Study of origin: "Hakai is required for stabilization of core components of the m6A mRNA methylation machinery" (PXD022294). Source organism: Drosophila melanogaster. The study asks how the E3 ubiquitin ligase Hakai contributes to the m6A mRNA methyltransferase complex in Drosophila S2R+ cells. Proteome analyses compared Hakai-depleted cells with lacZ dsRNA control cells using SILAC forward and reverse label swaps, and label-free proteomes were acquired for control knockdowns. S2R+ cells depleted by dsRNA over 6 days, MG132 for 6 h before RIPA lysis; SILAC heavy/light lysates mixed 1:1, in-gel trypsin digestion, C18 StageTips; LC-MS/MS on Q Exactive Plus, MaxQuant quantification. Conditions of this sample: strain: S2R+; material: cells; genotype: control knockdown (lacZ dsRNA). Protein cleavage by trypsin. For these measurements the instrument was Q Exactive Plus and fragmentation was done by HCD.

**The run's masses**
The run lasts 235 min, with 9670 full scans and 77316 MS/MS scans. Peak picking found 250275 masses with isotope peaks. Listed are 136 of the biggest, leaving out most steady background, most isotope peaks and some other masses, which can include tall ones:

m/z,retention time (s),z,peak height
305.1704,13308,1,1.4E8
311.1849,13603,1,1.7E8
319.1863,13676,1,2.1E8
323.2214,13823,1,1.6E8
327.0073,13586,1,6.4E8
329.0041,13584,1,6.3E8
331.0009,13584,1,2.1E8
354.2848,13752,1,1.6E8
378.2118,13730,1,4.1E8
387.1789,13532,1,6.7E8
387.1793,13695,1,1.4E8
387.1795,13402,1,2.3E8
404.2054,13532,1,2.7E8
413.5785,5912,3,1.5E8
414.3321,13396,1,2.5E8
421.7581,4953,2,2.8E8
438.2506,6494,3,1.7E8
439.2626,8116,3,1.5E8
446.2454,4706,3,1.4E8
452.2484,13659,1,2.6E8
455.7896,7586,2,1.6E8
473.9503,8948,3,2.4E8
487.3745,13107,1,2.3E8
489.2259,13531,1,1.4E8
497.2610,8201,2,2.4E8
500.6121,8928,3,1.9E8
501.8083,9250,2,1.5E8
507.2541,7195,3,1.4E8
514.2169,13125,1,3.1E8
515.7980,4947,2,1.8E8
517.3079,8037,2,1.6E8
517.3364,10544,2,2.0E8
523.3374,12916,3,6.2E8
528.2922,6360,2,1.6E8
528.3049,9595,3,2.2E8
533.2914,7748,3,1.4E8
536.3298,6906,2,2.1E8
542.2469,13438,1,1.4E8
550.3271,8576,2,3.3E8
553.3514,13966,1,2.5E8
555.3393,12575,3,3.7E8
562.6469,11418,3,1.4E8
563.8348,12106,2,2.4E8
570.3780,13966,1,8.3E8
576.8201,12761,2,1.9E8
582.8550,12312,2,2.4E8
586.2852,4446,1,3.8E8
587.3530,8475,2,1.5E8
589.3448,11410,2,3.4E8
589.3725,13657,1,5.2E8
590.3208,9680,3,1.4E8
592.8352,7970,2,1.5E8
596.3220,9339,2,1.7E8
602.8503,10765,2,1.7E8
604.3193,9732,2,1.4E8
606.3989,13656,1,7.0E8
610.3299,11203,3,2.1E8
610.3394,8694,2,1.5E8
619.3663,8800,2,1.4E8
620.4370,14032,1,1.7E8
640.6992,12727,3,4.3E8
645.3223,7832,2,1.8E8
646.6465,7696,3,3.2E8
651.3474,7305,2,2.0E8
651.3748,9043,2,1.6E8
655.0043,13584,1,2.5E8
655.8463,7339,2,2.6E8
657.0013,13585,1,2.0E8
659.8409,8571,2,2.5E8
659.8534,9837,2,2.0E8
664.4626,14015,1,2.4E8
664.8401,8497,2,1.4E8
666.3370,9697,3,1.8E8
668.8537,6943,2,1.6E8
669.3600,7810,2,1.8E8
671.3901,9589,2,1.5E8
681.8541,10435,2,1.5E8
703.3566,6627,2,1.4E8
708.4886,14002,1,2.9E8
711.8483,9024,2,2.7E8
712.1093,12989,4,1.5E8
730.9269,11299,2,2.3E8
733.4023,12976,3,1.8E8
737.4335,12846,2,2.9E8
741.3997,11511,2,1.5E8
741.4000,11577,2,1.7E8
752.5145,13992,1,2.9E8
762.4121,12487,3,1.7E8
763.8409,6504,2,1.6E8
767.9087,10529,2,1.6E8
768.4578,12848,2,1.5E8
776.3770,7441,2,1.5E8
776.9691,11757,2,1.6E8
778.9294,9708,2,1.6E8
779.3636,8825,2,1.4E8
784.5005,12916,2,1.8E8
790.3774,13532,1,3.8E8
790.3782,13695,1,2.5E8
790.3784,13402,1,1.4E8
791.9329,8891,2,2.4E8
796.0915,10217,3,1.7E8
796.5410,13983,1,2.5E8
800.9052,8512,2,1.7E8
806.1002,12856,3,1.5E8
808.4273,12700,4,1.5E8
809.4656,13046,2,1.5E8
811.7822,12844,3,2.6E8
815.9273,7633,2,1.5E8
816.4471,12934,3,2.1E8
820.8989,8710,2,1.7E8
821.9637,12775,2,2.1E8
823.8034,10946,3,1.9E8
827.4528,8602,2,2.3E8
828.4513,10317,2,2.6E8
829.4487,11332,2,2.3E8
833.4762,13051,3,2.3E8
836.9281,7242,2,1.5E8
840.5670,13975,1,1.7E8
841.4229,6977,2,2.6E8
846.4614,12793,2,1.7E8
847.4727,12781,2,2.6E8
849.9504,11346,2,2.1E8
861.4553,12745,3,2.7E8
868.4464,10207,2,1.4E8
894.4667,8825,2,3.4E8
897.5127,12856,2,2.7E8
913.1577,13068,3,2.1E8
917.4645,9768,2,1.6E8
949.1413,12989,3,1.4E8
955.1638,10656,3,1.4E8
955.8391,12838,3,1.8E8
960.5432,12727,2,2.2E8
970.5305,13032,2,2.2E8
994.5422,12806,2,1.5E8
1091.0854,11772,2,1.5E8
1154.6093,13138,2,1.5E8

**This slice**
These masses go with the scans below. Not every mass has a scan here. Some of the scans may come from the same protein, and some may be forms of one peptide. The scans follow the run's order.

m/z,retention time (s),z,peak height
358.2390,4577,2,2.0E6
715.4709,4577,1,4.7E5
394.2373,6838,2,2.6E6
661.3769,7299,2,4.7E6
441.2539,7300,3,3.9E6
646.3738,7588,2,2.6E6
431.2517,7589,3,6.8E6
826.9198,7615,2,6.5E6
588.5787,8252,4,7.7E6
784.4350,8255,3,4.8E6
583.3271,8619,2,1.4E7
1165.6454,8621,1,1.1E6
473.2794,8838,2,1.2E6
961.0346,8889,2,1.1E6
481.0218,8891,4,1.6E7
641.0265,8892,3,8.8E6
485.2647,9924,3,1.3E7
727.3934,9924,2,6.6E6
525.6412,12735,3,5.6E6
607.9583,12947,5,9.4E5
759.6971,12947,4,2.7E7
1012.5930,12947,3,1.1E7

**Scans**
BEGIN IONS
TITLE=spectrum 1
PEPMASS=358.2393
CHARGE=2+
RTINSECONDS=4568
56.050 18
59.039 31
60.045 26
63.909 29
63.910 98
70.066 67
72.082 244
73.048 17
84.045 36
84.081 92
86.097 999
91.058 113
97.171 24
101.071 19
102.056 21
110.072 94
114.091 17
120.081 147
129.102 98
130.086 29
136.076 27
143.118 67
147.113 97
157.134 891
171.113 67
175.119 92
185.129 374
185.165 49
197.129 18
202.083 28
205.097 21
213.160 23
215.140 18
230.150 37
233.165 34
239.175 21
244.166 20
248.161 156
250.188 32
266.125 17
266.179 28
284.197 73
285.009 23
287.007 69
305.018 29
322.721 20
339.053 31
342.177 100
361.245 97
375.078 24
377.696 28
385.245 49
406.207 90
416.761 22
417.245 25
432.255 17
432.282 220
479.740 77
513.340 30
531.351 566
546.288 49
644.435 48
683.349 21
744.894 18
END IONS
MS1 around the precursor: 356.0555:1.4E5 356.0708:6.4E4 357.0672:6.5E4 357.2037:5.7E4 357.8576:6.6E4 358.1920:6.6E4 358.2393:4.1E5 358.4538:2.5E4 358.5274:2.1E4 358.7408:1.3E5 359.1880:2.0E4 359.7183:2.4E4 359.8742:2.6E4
Ions assigned: 147.11 = y_1; 248.16 = y_2; 361.25 = y_3; 432.28 = y_4; 531.35 = y_5; 266.18 = y_5++; 644.44 = y_6; 322.72 = y_6++; 185.13 = b_2; 284.20 = b_3; 129.10 = y_1-H2O; 130.09 = y_1-NH3; 230.15 = y_2-H2O; 513.34 = y_5-H2O; 157.13 = a_2; 143.12 = int(VA-CO); 171.11 = int(VA); 185.17 = int(LV-CO); 197.13 = int(LT-H2O); 213.16 = int(LV); 215.14 = int(LT); 385.25 = int(VALT); 72.08 = Imm-V; 84.08 = Imm-K-NH3; 86.10 = Imm-L/I
Possible sequences:
1) ALVALTK | confident, 99%
Source protein: C11.1, isoform A (c11.1, Q9W350)

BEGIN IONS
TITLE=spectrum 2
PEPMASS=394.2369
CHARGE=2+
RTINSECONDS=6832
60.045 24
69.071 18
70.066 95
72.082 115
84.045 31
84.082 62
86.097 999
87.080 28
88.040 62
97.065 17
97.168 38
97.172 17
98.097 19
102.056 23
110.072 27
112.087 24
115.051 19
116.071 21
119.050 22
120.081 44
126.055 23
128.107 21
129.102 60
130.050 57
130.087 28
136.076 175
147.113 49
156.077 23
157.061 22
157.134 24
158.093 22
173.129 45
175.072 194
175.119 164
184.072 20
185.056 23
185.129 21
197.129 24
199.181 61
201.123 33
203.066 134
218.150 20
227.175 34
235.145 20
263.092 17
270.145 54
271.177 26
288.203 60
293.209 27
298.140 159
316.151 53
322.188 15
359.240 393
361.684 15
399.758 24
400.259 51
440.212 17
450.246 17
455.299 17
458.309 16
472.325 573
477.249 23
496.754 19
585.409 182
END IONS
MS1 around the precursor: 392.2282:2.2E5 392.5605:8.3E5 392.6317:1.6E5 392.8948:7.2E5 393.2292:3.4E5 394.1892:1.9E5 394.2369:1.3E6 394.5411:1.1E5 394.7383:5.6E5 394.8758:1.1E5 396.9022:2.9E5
Ions assigned: 175.12 = y_1; 288.20 = y_2; 359.24 = y_3; 472.33 = y_4; 585.41 = y_5; 293.21 = y_5++; 203.07 = b_2; 316.15 = b_3; 158.09 = y_1-NH3; 271.18 = y_2-NH3; 455.30 = y_4-NH3; 185.06 = b_2-H2O; 298.14 = b_3-H2O; 88.04 = a_1; 175.07 = a_2; 157.13 = int(LA-CO); 173.13 = int(SL-CO); 185.13 = int(LA); 199.18 = int(LL-CO); 201.12 = int(SL); 227.18 = int(LL); 60.05 = Imm-S; 86.10 = Imm-L/I; 112.09 = Imm-R-NH3
Possible sequences:
1) DSLLALR | fairly confident, 95%
Source protein: C11.1, isoform A (c11.1, Q9W350)

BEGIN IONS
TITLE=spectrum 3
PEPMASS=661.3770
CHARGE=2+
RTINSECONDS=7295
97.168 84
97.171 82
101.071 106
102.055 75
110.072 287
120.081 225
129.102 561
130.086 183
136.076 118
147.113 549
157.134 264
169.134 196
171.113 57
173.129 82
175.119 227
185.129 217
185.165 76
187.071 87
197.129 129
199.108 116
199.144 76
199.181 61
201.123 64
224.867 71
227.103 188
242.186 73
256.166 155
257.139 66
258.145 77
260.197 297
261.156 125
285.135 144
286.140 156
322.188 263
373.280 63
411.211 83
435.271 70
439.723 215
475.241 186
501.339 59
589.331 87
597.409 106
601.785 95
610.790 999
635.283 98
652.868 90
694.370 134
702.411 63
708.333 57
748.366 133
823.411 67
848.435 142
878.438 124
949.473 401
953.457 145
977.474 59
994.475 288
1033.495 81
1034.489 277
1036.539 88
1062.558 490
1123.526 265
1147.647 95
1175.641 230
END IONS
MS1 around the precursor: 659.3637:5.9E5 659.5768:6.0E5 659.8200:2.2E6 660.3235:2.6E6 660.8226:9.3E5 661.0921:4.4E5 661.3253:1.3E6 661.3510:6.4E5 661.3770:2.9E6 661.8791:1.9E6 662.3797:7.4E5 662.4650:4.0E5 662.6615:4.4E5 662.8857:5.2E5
Ions assigned: 147.11 = y_1; 260.20 = y_2; 373.28 = y_3; 501.34 = y_5; 708.33 = b_6; 411.21 = b_7++; 878.44 = b_8; 439.72 = b_8++; 949.47 = b_9; 475.24 = b_9++; 1062.56 = b_10; 1175.64 = b_11; 129.10 = y_1-H2O; 130.09 = y_1-NH3; 242.19 = y_2-H2O; 1147.65 = y_11-H2O; 652.87 = parent-NH3++; 102.06 = Imm-E; 136.08 = Imm-Y
Possible sequences:
1) RYSETAIGALLK | confident, 99%
Source protein: C11.1, isoform A (c11.1, Q9W350)

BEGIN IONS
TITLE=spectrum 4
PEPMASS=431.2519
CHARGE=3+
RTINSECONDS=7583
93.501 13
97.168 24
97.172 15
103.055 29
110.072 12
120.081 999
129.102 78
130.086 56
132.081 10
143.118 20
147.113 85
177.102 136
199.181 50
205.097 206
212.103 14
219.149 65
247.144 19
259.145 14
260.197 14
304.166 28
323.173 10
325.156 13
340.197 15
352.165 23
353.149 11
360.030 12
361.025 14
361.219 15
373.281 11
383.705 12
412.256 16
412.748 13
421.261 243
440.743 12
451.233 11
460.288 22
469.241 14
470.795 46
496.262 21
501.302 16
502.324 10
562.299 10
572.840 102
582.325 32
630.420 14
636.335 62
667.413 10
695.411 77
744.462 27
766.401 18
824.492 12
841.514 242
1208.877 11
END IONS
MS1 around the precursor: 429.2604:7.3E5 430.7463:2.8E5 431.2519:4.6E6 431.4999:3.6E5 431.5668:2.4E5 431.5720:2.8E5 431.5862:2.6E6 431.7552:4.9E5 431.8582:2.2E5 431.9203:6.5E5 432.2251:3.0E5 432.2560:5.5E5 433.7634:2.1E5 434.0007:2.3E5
Ions assigned: 147.11 = y_1; 260.20 = y_2; 373.28 = y_3; 502.32 = y_4; 630.42 = y_5; 744.46 = y_6; 841.51 = y_7; 421.26 = y_7++; 470.80 = y_8++; 572.84 = y_10++; 205.10 = b_2; 352.17 = b_3; 451.23 = b_4; 129.10 = y_1-H2O; 130.09 = y_1-NH3; 824.49 = y_7-NH3; 412.26 = y_7-H2O++; 412.75 = y_7-NH3++; 177.10 = a_2; 212.10 = int(PN); 219.15 = int(FV-CO); 247.14 = int(FV); 304.17 = int(GFV); 340.20 = int(PNK); 469.24 = int(PNKE); 582.33 = int(PNKEL); 695.41 = int(PNKELI); 120.08 = Imm-F
Possible sequences:
1) FGFVPNKELIK | confident, 99%
Source protein: C11.1, isoform A (c11.1, Q9W350)

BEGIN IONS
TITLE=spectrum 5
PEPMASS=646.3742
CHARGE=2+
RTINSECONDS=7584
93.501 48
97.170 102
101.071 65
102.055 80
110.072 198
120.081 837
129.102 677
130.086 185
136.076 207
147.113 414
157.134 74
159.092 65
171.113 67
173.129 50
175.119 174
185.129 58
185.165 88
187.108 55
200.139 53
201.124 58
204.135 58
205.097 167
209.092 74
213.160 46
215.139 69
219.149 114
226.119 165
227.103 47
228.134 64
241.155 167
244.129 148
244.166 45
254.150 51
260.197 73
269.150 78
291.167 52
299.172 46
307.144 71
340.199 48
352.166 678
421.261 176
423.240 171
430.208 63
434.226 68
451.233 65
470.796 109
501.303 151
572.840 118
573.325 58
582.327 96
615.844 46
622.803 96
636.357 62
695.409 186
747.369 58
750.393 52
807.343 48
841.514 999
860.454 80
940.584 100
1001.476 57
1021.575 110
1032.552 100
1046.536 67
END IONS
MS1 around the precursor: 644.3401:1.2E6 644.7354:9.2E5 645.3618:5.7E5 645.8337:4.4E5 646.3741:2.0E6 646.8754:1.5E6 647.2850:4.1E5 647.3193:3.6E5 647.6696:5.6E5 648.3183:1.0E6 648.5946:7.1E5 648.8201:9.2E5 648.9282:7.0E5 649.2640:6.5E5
The same neutral mass as scan 4, at another charge and at about the same time. The peaks in common include that scan's b_3, b_4, y_1, y_2, y_7, y_7++, y_8++ and y_10++.
Ions assigned: 147.11 = y_1; 260.20 = y_2; 841.51 = y_7; 421.26 = y_7++; 940.58 = y_8; 470.80 = y_8++; 572.84 = y_10++; 205.10 = b_2; 352.17 = b_3; 451.23 = b_4; 1032.55 = b_9; 573.33 = b_10++; 129.10 = y_1-H2O; 130.09 = y_1-NH3; 423.24 = a_4; 340.20 = int(PNK); 582.33 = int(PNKEL); 695.41 = int(PNKELI); 102.06 = Imm-E; 120.08 = Imm-F
Possible sequences:
1) FGFVPNKELIK | confident, 99%
Source protein: C11.1, isoform A (c11.1, Q9W350)

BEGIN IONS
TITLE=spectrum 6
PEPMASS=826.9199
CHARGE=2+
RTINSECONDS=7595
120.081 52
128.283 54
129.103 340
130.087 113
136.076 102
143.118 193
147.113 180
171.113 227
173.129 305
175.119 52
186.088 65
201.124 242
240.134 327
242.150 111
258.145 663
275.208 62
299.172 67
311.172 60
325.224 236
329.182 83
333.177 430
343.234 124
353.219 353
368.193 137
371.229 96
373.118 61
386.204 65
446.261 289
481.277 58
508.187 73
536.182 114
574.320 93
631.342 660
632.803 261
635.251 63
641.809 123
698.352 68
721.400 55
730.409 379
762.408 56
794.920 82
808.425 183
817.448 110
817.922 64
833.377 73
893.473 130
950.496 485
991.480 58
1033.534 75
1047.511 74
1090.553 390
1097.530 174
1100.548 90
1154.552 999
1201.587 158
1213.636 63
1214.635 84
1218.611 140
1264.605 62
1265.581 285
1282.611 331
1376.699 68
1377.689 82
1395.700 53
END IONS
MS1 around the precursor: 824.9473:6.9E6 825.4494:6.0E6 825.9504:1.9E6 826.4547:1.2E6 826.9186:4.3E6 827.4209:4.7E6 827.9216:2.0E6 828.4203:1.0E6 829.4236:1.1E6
Ions assigned: 147.11 = y_1; 333.18 = y_3; 446.26 = y_4; 574.32 = y_5; 631.34 = y_6; 730.41 = y_7; 893.47 = y_8; 950.50 = y_9; 1097.53 = y_10; 1154.55 = y_11; 1282.61 = y_12; 641.81 = y_12++; 1395.70 = y_13; 698.35 = y_13++; 171.11 = b_2; 258.15 = b_3; 371.23 = b_4; 1377.69 = b_14; 129.10 = y_1-H2O; 130.09 = y_1-NH3; 1033.53 = y_10-CH4SO; 1090.55 = y_11-CH4SO; 1218.61 = y_12-CH4SO; 1264.61 = y_12-H2O; 1265.58 = y_12-NH3; 632.80 = y_12-H2O++; 240.13 = b_3-H2O; 353.22 = b_4-H2O; 481.28 = b_5-H2O; 143.12 = a_2; 343.23 = a_4; 794.92 = parent-CH4SO++; 817.92 = parent-H2O++; 173.13 = int(LS-CO); 186.09 = int(QG); 201.12 = int(LS); 242.15 = int(IQ); 299.17 = int(IQG); 311.17 = int(SIQ-H2O); 329.18 = int(SIQ); 386.20 = int(SIQG); 136.08 = Imm-Y
Possible sequences:
1) GLSIQGM[+15.9949]GYVGQLGEK | confident, 99%
Source protein: C11.1, isoform A (c11.1, Q9W350)

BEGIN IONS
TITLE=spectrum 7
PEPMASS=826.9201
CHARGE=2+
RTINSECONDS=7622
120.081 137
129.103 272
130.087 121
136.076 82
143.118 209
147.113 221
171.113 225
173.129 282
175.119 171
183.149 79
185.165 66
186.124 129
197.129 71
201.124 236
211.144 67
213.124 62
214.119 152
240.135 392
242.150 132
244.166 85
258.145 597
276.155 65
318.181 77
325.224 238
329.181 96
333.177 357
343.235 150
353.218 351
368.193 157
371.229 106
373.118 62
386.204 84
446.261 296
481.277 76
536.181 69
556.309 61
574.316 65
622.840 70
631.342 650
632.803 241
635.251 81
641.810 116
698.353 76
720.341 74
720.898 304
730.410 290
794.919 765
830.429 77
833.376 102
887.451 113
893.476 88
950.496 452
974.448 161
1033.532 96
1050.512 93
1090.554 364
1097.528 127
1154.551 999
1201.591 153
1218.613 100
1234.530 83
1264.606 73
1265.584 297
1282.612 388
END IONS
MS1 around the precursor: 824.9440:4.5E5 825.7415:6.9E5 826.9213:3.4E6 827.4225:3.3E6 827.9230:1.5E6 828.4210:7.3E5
The same precursor as scan 6 and at about the same time. The peaks in common include that scan's y_7, y_8, y_9, y_10, y_11, y_12, y_12++ and y_13++.
Ions assigned: 147.11 = y_1; 276.16 = y_2; 333.18 = y_3; 446.26 = y_4; 574.32 = y_5; 631.34 = y_6; 730.41 = y_7; 893.48 = y_8; 950.50 = y_9; 1097.53 = y_10; 1154.55 = y_11; 1282.61 = y_12; 641.81 = y_12++; 698.35 = y_13++; 171.11 = b_2; 258.15 = b_3; 371.23 = b_4; 556.31 = b_6; 129.10 = y_1-H2O; 130.09 = y_1-NH3; 1033.53 = y_10-CH4SO; 1090.55 = y_11-CH4SO; 1218.61 = y_12-CH4SO; 1264.61 = y_12-H2O; 1265.58 = y_12-NH3; 632.80 = y_12-H2O++; 240.14 = b_3-H2O; 353.22 = b_4-H2O; 481.28 = b_5-H2O; 143.12 = a_2; 343.24 = a_4; 794.92 = parent-CH4SO++; 173.13 = int(LS-CO); 201.12 = int(LS); 242.15 = int(IQ); 329.18 = int(SIQ); 386.20 = int(SIQG); 136.08 = Imm-Y
Possible sequences:
1) GLSIQGM[+15.9949]GYVGQLGEK | confident, 99%
Source protein: C11.1, isoform A (c11.1, Q9W350)

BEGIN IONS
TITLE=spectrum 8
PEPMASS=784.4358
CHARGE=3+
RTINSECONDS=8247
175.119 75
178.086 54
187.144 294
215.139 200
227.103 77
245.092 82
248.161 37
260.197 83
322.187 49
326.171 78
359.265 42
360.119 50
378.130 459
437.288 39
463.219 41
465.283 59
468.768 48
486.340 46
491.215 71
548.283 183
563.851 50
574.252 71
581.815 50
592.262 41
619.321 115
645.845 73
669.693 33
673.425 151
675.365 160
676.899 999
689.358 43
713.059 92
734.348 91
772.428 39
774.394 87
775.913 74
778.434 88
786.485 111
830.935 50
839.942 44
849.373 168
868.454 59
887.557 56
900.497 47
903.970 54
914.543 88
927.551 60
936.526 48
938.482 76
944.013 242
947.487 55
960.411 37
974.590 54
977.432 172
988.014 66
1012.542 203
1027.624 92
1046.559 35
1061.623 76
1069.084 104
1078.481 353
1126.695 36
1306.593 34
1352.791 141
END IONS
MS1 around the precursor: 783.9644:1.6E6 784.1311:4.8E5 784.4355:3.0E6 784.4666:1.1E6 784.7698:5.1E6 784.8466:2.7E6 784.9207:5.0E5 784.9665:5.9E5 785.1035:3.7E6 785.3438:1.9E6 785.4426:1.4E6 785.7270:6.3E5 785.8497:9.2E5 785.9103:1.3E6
Ions assigned: 260.20 = y_2; 359.27 = y_3; 673.43 = y_7; 887.56 = y_9; 974.59 = y_10; 1061.62 = y_11; 900.50 = y_17++; 944.01 = y_18++; 1012.54 = y_19++; 675.37 = y_19+++; 1069.08 = y_20++; 713.06 = y_20+++; 215.14 = b_2; 465.28 = b_4; 936.53 = b_8; 468.77 = b_8++; 581.82 = b_10++; 645.85 = b_11++; 689.36 = b_12++; 839.94 = b_15++; 868.45 = b_16++; 903.97 = b_17++; 947.49 = b_18++; 1046.56 = b_20++; 774.39 = b_14-H2O++; 830.94 = b_15-H2O++; 938.48 = b_18-H2O++; 988.01 = b_19-H2O++; 187.14 = a_2; 437.29 = a_4; 778.43 = parent-H2O+++
Possible sequences:
1) TLLHSLRDPEQSSTIGASVVLK | confident, 99%
Source protein: C11.1, isoform A (c11.1, Q9W350)

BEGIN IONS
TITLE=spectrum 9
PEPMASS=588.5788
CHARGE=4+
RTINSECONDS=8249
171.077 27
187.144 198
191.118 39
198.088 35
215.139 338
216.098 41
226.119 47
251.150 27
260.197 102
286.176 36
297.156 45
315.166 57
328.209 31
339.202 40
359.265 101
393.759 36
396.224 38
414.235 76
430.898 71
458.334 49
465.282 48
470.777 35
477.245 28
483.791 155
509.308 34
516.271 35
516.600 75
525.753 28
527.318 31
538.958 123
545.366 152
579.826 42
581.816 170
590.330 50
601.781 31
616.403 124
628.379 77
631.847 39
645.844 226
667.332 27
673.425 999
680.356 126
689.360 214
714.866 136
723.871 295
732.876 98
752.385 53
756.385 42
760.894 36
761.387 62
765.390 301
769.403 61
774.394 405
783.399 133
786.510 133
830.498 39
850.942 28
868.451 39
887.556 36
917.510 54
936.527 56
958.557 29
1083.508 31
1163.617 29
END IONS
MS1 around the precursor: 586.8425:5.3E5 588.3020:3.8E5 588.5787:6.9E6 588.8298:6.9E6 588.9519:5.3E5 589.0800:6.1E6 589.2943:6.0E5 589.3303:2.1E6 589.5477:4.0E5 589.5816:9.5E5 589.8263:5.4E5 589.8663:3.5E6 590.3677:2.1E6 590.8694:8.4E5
The same neutral mass as scan 8, in a different charge state and at about the same time. Recurring here: scan 8's b_10++, b_11++, b_12++, b_16++, y_2, y_3, y_7 and y_9.
Ions assigned: 260.20 = y_2; 359.27 = y_3; 458.33 = y_4; 545.37 = y_5; 616.40 = y_6; 673.43 = y_7; 786.51 = y_8; 393.76 = y_8++; 887.56 = y_9; 215.14 = b_2; 465.28 = b_4; 936.53 = b_8; 581.82 = b_10++; 645.84 = b_11++; 430.90 = b_11+++; 689.36 = b_12++; 732.88 = b_13++; 783.40 = b_14++; 868.45 = b_16++; 328.21 = y_7-H2O++; 680.36 = b_12-H2O++; 723.87 = b_13-H2O++; 774.39 = b_14-H2O++; 187.14 = a_2; 198.09 = int(QS-H2O); 216.10 = int(QS); 251.15 = int(LH); 286.18 = int(SVV); 315.17 = int(GASV)
Possible sequences:
1) TLLHSLRDPEQSSTIGASVVLK | confident, 99%
Source protein: C11.1, isoform A (c11.1, Q9W350)

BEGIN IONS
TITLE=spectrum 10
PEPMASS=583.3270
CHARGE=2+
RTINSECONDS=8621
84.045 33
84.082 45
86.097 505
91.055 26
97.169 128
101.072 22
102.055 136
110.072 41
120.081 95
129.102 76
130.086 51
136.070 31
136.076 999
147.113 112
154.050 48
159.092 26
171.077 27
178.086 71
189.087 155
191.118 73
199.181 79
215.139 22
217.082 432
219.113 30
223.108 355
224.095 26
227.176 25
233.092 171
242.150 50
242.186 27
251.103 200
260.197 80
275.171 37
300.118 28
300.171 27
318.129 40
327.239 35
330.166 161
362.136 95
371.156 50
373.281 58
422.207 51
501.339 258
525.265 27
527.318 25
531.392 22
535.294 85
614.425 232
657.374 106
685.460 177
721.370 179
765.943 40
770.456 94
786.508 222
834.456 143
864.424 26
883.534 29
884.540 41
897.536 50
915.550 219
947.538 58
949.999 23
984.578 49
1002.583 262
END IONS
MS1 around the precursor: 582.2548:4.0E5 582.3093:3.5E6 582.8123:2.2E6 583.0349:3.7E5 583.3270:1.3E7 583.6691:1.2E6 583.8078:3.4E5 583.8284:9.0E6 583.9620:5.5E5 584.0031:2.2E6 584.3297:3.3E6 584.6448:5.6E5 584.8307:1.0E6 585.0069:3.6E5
Relative to scan 3, this peptide measures about 156.10 Da lighter. Recurring here: that scan's y_1, y_2, y_3 and y_5.
Ions assigned: 147.11 = y_1; 260.20 = y_2; 373.28 = y_3; 501.34 = y_5; 614.43 = y_6; 685.46 = y_7; 786.51 = y_8; 915.55 = y_9; 1002.58 = y_10; 251.10 = b_2; 129.10 = y_1-H2O; 130.09 = y_1-NH3; 242.19 = y_2-H2O; 897.54 = y_9-H2O; 984.58 = y_10-H2O; 233.09 = b_2-H2O; 362.14 = b_3-H2O; 223.11 = a_2; 199.18 = int(LL-CO); 227.18 = int(LL); 242.15 = int(AIG); 300.12 = int(SET-H2O); 318.13 = int(SET); 84.05 = Imm-E-H2O; 84.08 = Imm-K-NH3; 86.10 = Imm-L/I; 102.06 = Imm-E; 136.08 = Imm-Y
Possible sequences:
1) YSETAIGALLK | confident, 99%
Source protein: C11.1, isoform A (c11.1, Q9W350)
Another precursor seems to contribute: SEILWLM[+15.9949]GAK (2+), giving 217.08 = b_2; 275.17 = y_3; 330.17 = b_3; 422.21 = y_4; 535.29 = y_5; 721.37 = y_6; 834.46 = y_7; 947.54 = y_8

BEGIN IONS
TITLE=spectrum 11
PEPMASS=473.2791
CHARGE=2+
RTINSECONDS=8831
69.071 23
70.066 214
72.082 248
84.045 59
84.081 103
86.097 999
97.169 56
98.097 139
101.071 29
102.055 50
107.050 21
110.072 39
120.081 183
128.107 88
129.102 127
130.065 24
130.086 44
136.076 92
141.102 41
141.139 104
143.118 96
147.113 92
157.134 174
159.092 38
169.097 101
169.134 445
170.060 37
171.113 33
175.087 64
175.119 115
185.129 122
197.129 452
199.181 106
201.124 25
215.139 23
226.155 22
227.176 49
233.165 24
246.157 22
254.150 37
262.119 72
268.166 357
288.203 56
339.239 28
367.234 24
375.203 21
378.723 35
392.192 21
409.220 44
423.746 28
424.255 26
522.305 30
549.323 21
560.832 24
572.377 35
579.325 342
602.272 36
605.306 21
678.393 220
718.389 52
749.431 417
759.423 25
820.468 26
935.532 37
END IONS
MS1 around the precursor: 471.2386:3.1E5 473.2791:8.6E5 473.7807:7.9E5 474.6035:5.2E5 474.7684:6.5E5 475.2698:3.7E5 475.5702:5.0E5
Ions assigned: 175.12 = y_1; 409.22 = y_3; 522.31 = y_4; 579.33 = y_5; 678.39 = y_6; 749.43 = y_7; 820.47 = y_8; 197.13 = b_2; 268.17 = b_3; 367.23 = b_4; 424.26 = b_5; 392.19 = y_3-NH3; 98.10 = a_1; 169.13 = a_2; 339.24 = a_4; 143.12 = int(AV-CO); 171.11 = int(AV); 72.08 = Imm-V; 86.10 = Imm-L/I; 120.08 = Imm-F
Possible sequences:
1) [+26.0157]-VAAVGIFSR | fairly confident, 85%
2) something else | doubtful, 15%
Source protein: C11.1, isoform A (c11.1, Q9W350)

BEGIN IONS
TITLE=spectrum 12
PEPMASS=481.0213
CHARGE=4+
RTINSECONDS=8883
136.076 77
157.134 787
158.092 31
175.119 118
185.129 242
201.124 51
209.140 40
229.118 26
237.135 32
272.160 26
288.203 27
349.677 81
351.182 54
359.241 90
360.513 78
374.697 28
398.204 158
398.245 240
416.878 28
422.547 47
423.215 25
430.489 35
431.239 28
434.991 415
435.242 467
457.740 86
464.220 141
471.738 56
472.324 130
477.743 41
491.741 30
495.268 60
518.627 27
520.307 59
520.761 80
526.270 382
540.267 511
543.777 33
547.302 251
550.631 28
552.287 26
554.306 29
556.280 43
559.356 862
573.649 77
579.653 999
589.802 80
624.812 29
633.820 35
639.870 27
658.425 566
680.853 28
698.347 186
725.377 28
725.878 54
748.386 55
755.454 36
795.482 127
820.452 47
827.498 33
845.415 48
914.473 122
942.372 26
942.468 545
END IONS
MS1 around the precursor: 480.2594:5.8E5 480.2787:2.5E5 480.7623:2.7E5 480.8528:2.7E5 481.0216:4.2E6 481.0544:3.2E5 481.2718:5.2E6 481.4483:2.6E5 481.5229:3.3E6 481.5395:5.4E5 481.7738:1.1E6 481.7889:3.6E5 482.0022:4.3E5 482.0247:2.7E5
Ions assigned: 175.12 = y_1; 288.20 = y_2; 359.24 = y_3; 472.32 = y_4; 559.36 = y_5; 658.43 = y_6; 795.48 = y_7; 398.25 = y_7++; 520.31 = y_9++; 820.45 = y_14++; 547.30 = y_14+++; 579.65 = y_15+++; 434.99 = y_15++++; 185.13 = b_2; 725.38 = b_13++; 158.09 = y_1-NH3; 157.13 = a_2; 201.12 = int(SL); 209.14 = int(HV-CO); 229.12 = int(VE); 237.14 = int(HV); 272.16 = int(SLA); 698.35 = int(PSERVE); 435.24 = y_15++++ isotope
Possible sequences:
1) ALPSERVEPFHVSLAIR | confident, 99%
Source protein: C11.1, isoform A (c11.1, Q9W350)

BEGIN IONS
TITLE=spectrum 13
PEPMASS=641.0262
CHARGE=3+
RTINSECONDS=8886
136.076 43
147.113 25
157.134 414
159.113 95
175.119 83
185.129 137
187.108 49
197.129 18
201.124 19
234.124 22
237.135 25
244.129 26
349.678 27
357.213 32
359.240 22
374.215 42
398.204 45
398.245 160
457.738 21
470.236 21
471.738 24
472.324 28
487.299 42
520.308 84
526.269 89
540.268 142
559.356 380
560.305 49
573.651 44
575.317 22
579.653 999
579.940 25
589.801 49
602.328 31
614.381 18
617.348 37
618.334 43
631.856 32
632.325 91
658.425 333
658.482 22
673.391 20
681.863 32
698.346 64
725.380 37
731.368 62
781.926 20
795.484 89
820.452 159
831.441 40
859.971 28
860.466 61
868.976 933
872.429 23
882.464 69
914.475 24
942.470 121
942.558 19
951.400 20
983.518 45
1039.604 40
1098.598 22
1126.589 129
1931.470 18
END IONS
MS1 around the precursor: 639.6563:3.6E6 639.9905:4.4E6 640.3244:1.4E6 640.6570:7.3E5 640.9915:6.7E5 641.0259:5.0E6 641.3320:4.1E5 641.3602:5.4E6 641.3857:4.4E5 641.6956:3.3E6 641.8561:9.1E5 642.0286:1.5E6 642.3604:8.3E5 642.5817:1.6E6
Same neutral mass as scan 12, at another charge and at about the same time. Recurring here: that scan's y_4, y_5, y_6, y_7, y_7++, y_9++, y_14++ and y_15+++.
Ions assigned: 175.12 = y_1; 359.24 = y_3; 472.32 = y_4; 559.36 = y_5; 658.43 = y_6; 795.48 = y_7; 398.25 = y_7++; 942.56 = y_8; 1039.60 = y_9; 520.31 = y_9++; 820.45 = y_14++; 868.98 = y_15++; 579.65 = y_15+++; 617.35 = y_16+++; 185.13 = b_2; 882.46 = b_8; 1126.59 = b_10; 632.33 = b_11++; 681.86 = b_12++; 725.38 = b_13++; 781.93 = b_14++; 859.97 = y_15-H2O++; 860.47 = y_15-NH3++; 157.13 = a_2; 1098.60 = a_10; 159.11 = int(VS-CO); 187.11 = int(VS); 201.12 = int(SL); 237.14 = int(HV); 470.24 = int(PSER); 698.35 = int(PSERVE)
Possible sequences:
1) ALPSERVEPFHVSLAIR | confident, 99%
Source protein: C11.1, isoform A (c11.1, Q9W350)

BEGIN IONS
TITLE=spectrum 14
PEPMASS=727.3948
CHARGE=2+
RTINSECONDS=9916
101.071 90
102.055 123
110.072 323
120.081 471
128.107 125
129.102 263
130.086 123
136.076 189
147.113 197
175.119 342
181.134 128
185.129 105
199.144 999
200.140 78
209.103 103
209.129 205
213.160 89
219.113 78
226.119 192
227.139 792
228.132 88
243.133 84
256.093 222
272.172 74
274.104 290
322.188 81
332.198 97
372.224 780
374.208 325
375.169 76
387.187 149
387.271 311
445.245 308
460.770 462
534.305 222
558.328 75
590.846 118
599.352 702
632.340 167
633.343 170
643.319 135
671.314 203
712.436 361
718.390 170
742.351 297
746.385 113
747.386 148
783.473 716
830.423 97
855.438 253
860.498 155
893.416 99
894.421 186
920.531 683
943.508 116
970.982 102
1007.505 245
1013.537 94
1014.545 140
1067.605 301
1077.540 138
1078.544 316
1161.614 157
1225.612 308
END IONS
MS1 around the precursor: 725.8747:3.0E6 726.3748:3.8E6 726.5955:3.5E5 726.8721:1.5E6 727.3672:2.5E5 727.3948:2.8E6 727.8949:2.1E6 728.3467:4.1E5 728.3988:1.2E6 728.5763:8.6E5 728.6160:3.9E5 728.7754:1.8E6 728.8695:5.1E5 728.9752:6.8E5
Ions assigned: 175.12 = y_1; 387.27 = y_3; 599.35 = y_5; 712.44 = y_6; 783.47 = y_7; 920.53 = y_8; 460.77 = y_8++; 1067.61 = y_9; 534.31 = y_9++; 590.85 = y_10++; 274.10 = b_3; 387.19 = b_4; 671.31 = b_6; 742.35 = b_7; 855.44 = b_8; 256.09 = b_3-H2O; 643.32 = a_6; 718.39 = parent-H2O++; 185.13 = int(AI); 209.10 = int(HA); 213.16 = int(LV); 243.13 = int(EL); 322.19 = int(HAI); 102.06 = Imm-E; 110.07 = Imm-H; 120.08 = Imm-F
Possible sequences:
1) GSELFHAIPDLVR | confident, 99%
Source protein: C11.1, isoform A (c11.1, Q9W350)

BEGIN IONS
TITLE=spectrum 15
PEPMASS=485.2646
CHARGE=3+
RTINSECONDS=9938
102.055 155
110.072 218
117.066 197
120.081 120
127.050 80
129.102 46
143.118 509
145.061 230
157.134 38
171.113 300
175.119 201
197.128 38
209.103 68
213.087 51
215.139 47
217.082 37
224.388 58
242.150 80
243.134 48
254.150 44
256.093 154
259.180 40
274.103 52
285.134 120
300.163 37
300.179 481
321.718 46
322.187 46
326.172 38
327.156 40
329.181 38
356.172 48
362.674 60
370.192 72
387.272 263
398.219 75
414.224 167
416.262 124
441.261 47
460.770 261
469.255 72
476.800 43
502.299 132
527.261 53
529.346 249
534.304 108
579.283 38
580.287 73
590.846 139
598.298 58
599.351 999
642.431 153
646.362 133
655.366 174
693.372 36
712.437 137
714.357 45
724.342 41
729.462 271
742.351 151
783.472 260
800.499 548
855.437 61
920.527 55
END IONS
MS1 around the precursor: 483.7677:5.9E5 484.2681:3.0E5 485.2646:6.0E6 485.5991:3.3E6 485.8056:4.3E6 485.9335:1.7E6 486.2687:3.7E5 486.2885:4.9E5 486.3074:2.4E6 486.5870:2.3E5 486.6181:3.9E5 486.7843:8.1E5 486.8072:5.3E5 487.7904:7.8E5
Same neutral mass as scan 14, in a different charge state and at about the same time. Recurring here: that scan's y_3, y_5, y_6, y_7, y_8, y_8++, y_9++ and y_10++.
Ions assigned: 175.12 = y_1; 387.27 = y_3; 502.30 = y_4; 599.35 = y_5; 300.18 = y_5++; 712.44 = y_6; 783.47 = y_7; 920.53 = y_8; 460.77 = y_8++; 534.30 = y_9++; 590.85 = y_10++; 655.37 = y_11++; 145.06 = b_2; 274.10 = b_3; 742.35 = b_7; 855.44 = b_8; 646.36 = y_11-H2O++; 127.05 = b_2-H2O; 256.09 = b_3-H2O; 327.16 = b_6-H2O++; 724.34 = b_7-H2O; 362.67 = b_7-H2O++; 117.07 = a_2; 714.36 = a_7; 209.10 = int(HA); 213.09 = int(PD); 215.14 = int(EL-CO); 217.08 = int(SE); 243.13 = int(EL); 285.13 = int(FH); 322.19 = int(HAI); 326.17 = int(IPD); 356.17 = int(FHA); 398.22 = int(LFH); 469.26 = int(LFHA); 527.26 = int(ELFH); 102.06 = Imm-E; 110.07 = Imm-H; 120.08 = Imm-F
Possible sequences:
1) GSELFHAIPDLVR | confident, 99%
Source protein: C11.1, isoform A (c11.1, Q9W350)
Another precursor seems to contribute: GIASLLQLR (2+), giving 171.11 = b_2; 242.15 = b_3; 329.18 = b_4; 416.26 = y_3; 529.35 = y_4; 642.43 = y_5; 729.46 = y_6; 800.50 = y_7

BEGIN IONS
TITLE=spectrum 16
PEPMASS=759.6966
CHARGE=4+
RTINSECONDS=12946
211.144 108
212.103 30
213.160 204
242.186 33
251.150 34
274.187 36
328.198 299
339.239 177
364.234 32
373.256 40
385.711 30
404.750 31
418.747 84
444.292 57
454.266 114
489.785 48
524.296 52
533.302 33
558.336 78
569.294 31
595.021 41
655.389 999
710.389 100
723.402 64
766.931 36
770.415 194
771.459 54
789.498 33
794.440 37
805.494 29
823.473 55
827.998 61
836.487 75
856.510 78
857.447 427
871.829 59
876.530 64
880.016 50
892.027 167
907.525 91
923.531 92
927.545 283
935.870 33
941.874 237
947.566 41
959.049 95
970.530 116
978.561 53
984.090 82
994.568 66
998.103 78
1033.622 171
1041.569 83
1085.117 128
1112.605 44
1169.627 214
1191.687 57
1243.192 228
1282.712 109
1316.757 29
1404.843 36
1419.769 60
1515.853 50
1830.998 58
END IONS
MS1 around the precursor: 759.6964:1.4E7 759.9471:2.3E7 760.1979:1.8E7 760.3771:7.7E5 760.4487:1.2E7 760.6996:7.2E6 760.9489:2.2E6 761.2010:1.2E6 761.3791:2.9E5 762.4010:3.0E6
Ions assigned: 274.19 = y_2; 373.26 = y_3; 444.29 = y_4; 558.34 = y_5; 655.39 = y_6; 328.20 = y_6++; 770.42 = y_7; 385.71 = y_7++; 857.45 = y_8; 970.53 = y_9; 1041.57 = y_10; 1112.61 = y_11; 1169.63 = y_12; 1282.71 = y_13; 1419.77 = y_14; 710.39 = y_14++; 766.93 = y_15++; 823.47 = y_16++; 880.02 = y_17++; 923.53 = y_18++; 959.05 = y_19++; 994.57 = y_20++; 1243.19 = y_25++; 871.83 = y_26+++; 941.87 = y_28+++; 213.16 = b_2; 998.10 = b_20++; 1033.62 = b_21++; 211.14 = int(PL); 212.10 = int(PN); 242.19 = int(LK); 251.15 = int(LH); 339.24 = int(PLK); 364.23 = int(LLH); 569.29 = int(PTGELA)
Possible sequences:
1) LVPLKPTGELAASILLHLGAALSDPNAVVR | confident, 99%
Source protein: C11.1, isoform A (c11.1, Q9W350)

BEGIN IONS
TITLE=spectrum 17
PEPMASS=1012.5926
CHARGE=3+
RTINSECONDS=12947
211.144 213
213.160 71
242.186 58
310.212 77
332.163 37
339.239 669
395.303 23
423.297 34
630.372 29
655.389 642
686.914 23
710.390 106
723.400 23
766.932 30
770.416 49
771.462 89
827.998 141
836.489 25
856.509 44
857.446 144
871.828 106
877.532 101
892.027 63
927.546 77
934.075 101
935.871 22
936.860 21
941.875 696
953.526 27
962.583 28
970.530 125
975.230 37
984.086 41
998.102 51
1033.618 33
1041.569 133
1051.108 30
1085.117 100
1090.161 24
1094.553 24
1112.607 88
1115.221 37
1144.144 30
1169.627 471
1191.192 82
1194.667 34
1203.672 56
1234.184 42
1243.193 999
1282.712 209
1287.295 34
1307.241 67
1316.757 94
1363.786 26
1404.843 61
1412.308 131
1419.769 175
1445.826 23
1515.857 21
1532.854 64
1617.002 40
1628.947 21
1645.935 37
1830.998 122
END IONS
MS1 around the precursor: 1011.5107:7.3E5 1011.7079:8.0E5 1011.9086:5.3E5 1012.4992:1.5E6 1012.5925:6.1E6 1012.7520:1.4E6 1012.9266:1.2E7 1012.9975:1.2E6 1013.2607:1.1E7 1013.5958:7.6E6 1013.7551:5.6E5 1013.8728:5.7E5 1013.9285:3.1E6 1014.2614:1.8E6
Same neutral mass as scan 16, in a different charge state and at about the same time. The peaks in common include that scan's y_11, y_12, y_13, y_14, y_14++, y_15++, y_25++ and y_28+++.
Ions assigned: 655.39 = y_6; 770.42 = y_7; 857.45 = y_8; 970.53 = y_9; 1041.57 = y_10; 1112.61 = y_11; 1169.63 = y_12; 1282.71 = y_13; 1419.77 = y_14; 710.39 = y_14++; 1532.85 = y_15; 766.93 = y_15++; 1645.94 = y_16; 1051.11 = y_21++; 1144.14 = y_23++; 1194.67 = y_24++; 1243.19 = y_25++; 1307.24 = y_26++; 1363.79 = y_27++; 1412.31 = y_28++; 941.88 = y_28+++; 213.16 = b_2; 310.21 = b_3; 423.30 = b_4; 1617.00 = b_16; 877.53 = b_17++; 934.08 = b_18++; 962.58 = b_19++; 998.10 = b_20++; 1033.62 = b_21++; 1090.16 = b_22++; 1191.19 = b_24++; 1234.18 = y_25-H2O++; 630.37 = b_13-H2O++; 686.91 = b_14-H2O++; 395.30 = a_4; 211.14 = int(PL); 242.19 = int(LK); 339.24 = int(PLK)
Possible sequences:
1) LVPLKPTGELAASILLHLGAALSDPNAVVR | confident, 99%
Source protein: C11.1, isoform A (c11.1, Q9W350)

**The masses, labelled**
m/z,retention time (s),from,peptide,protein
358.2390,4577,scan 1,ALVALTK,c11.1
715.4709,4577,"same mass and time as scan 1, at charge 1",ALVALTK,c11.1
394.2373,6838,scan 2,DSLLALR,c11.1
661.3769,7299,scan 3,RYSETAIGALLK,c11.1
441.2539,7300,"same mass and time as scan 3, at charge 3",RYSETAIGALLK,c11.1
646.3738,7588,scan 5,FGFVPNKELIK,c11.1
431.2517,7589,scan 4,FGFVPNKELIK,c11.1
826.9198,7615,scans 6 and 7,GLSIQGM[+15.9949]GYVGQLGEK,c11.1
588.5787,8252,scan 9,TLLHSLRDPEQSSTIGASVVLK,c11.1
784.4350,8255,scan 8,TLLHSLRDPEQSSTIGASVVLK,c11.1
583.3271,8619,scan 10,YSETAIGALLK,c11.1
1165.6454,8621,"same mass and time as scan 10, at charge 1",YSETAIGALLK,c11.1
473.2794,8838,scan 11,[+26.0157]-VAAVGIFSR,c11.1
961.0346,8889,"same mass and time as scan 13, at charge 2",ALPSERVEPFHVSLAIR,c11.1
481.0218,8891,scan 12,ALPSERVEPFHVSLAIR,c11.1
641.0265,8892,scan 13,ALPSERVEPFHVSLAIR,c11.1
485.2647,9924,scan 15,GSELFHAIPDLVR,c11.1
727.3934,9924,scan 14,GSELFHAIPDLVR,c11.1
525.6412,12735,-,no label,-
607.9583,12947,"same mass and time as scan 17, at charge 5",LVPLKPTGELAASILLHLGAALSDPNAVVR,c11.1
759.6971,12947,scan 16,LVPLKPTGELAASILLHLGAALSDPNAVVR,c11.1
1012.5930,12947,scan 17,LVPLKPTGELAASILLHLGAALSDPNAVVR,c11.1

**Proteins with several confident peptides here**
- Scans 1, 2, 3, 4, 5, 6, 7, 8, 9, 10, 11, 12, 13, 14, 15, 16 and 17: 11 peptides of C11.1, isoform A (c11.1, Q9W350). These scans cover residues 1140-1161, 1168-1187, 1201-1207, 1342-1352, 1436-1490, 1494-1505 and 1532-1548 of its 1742 residues.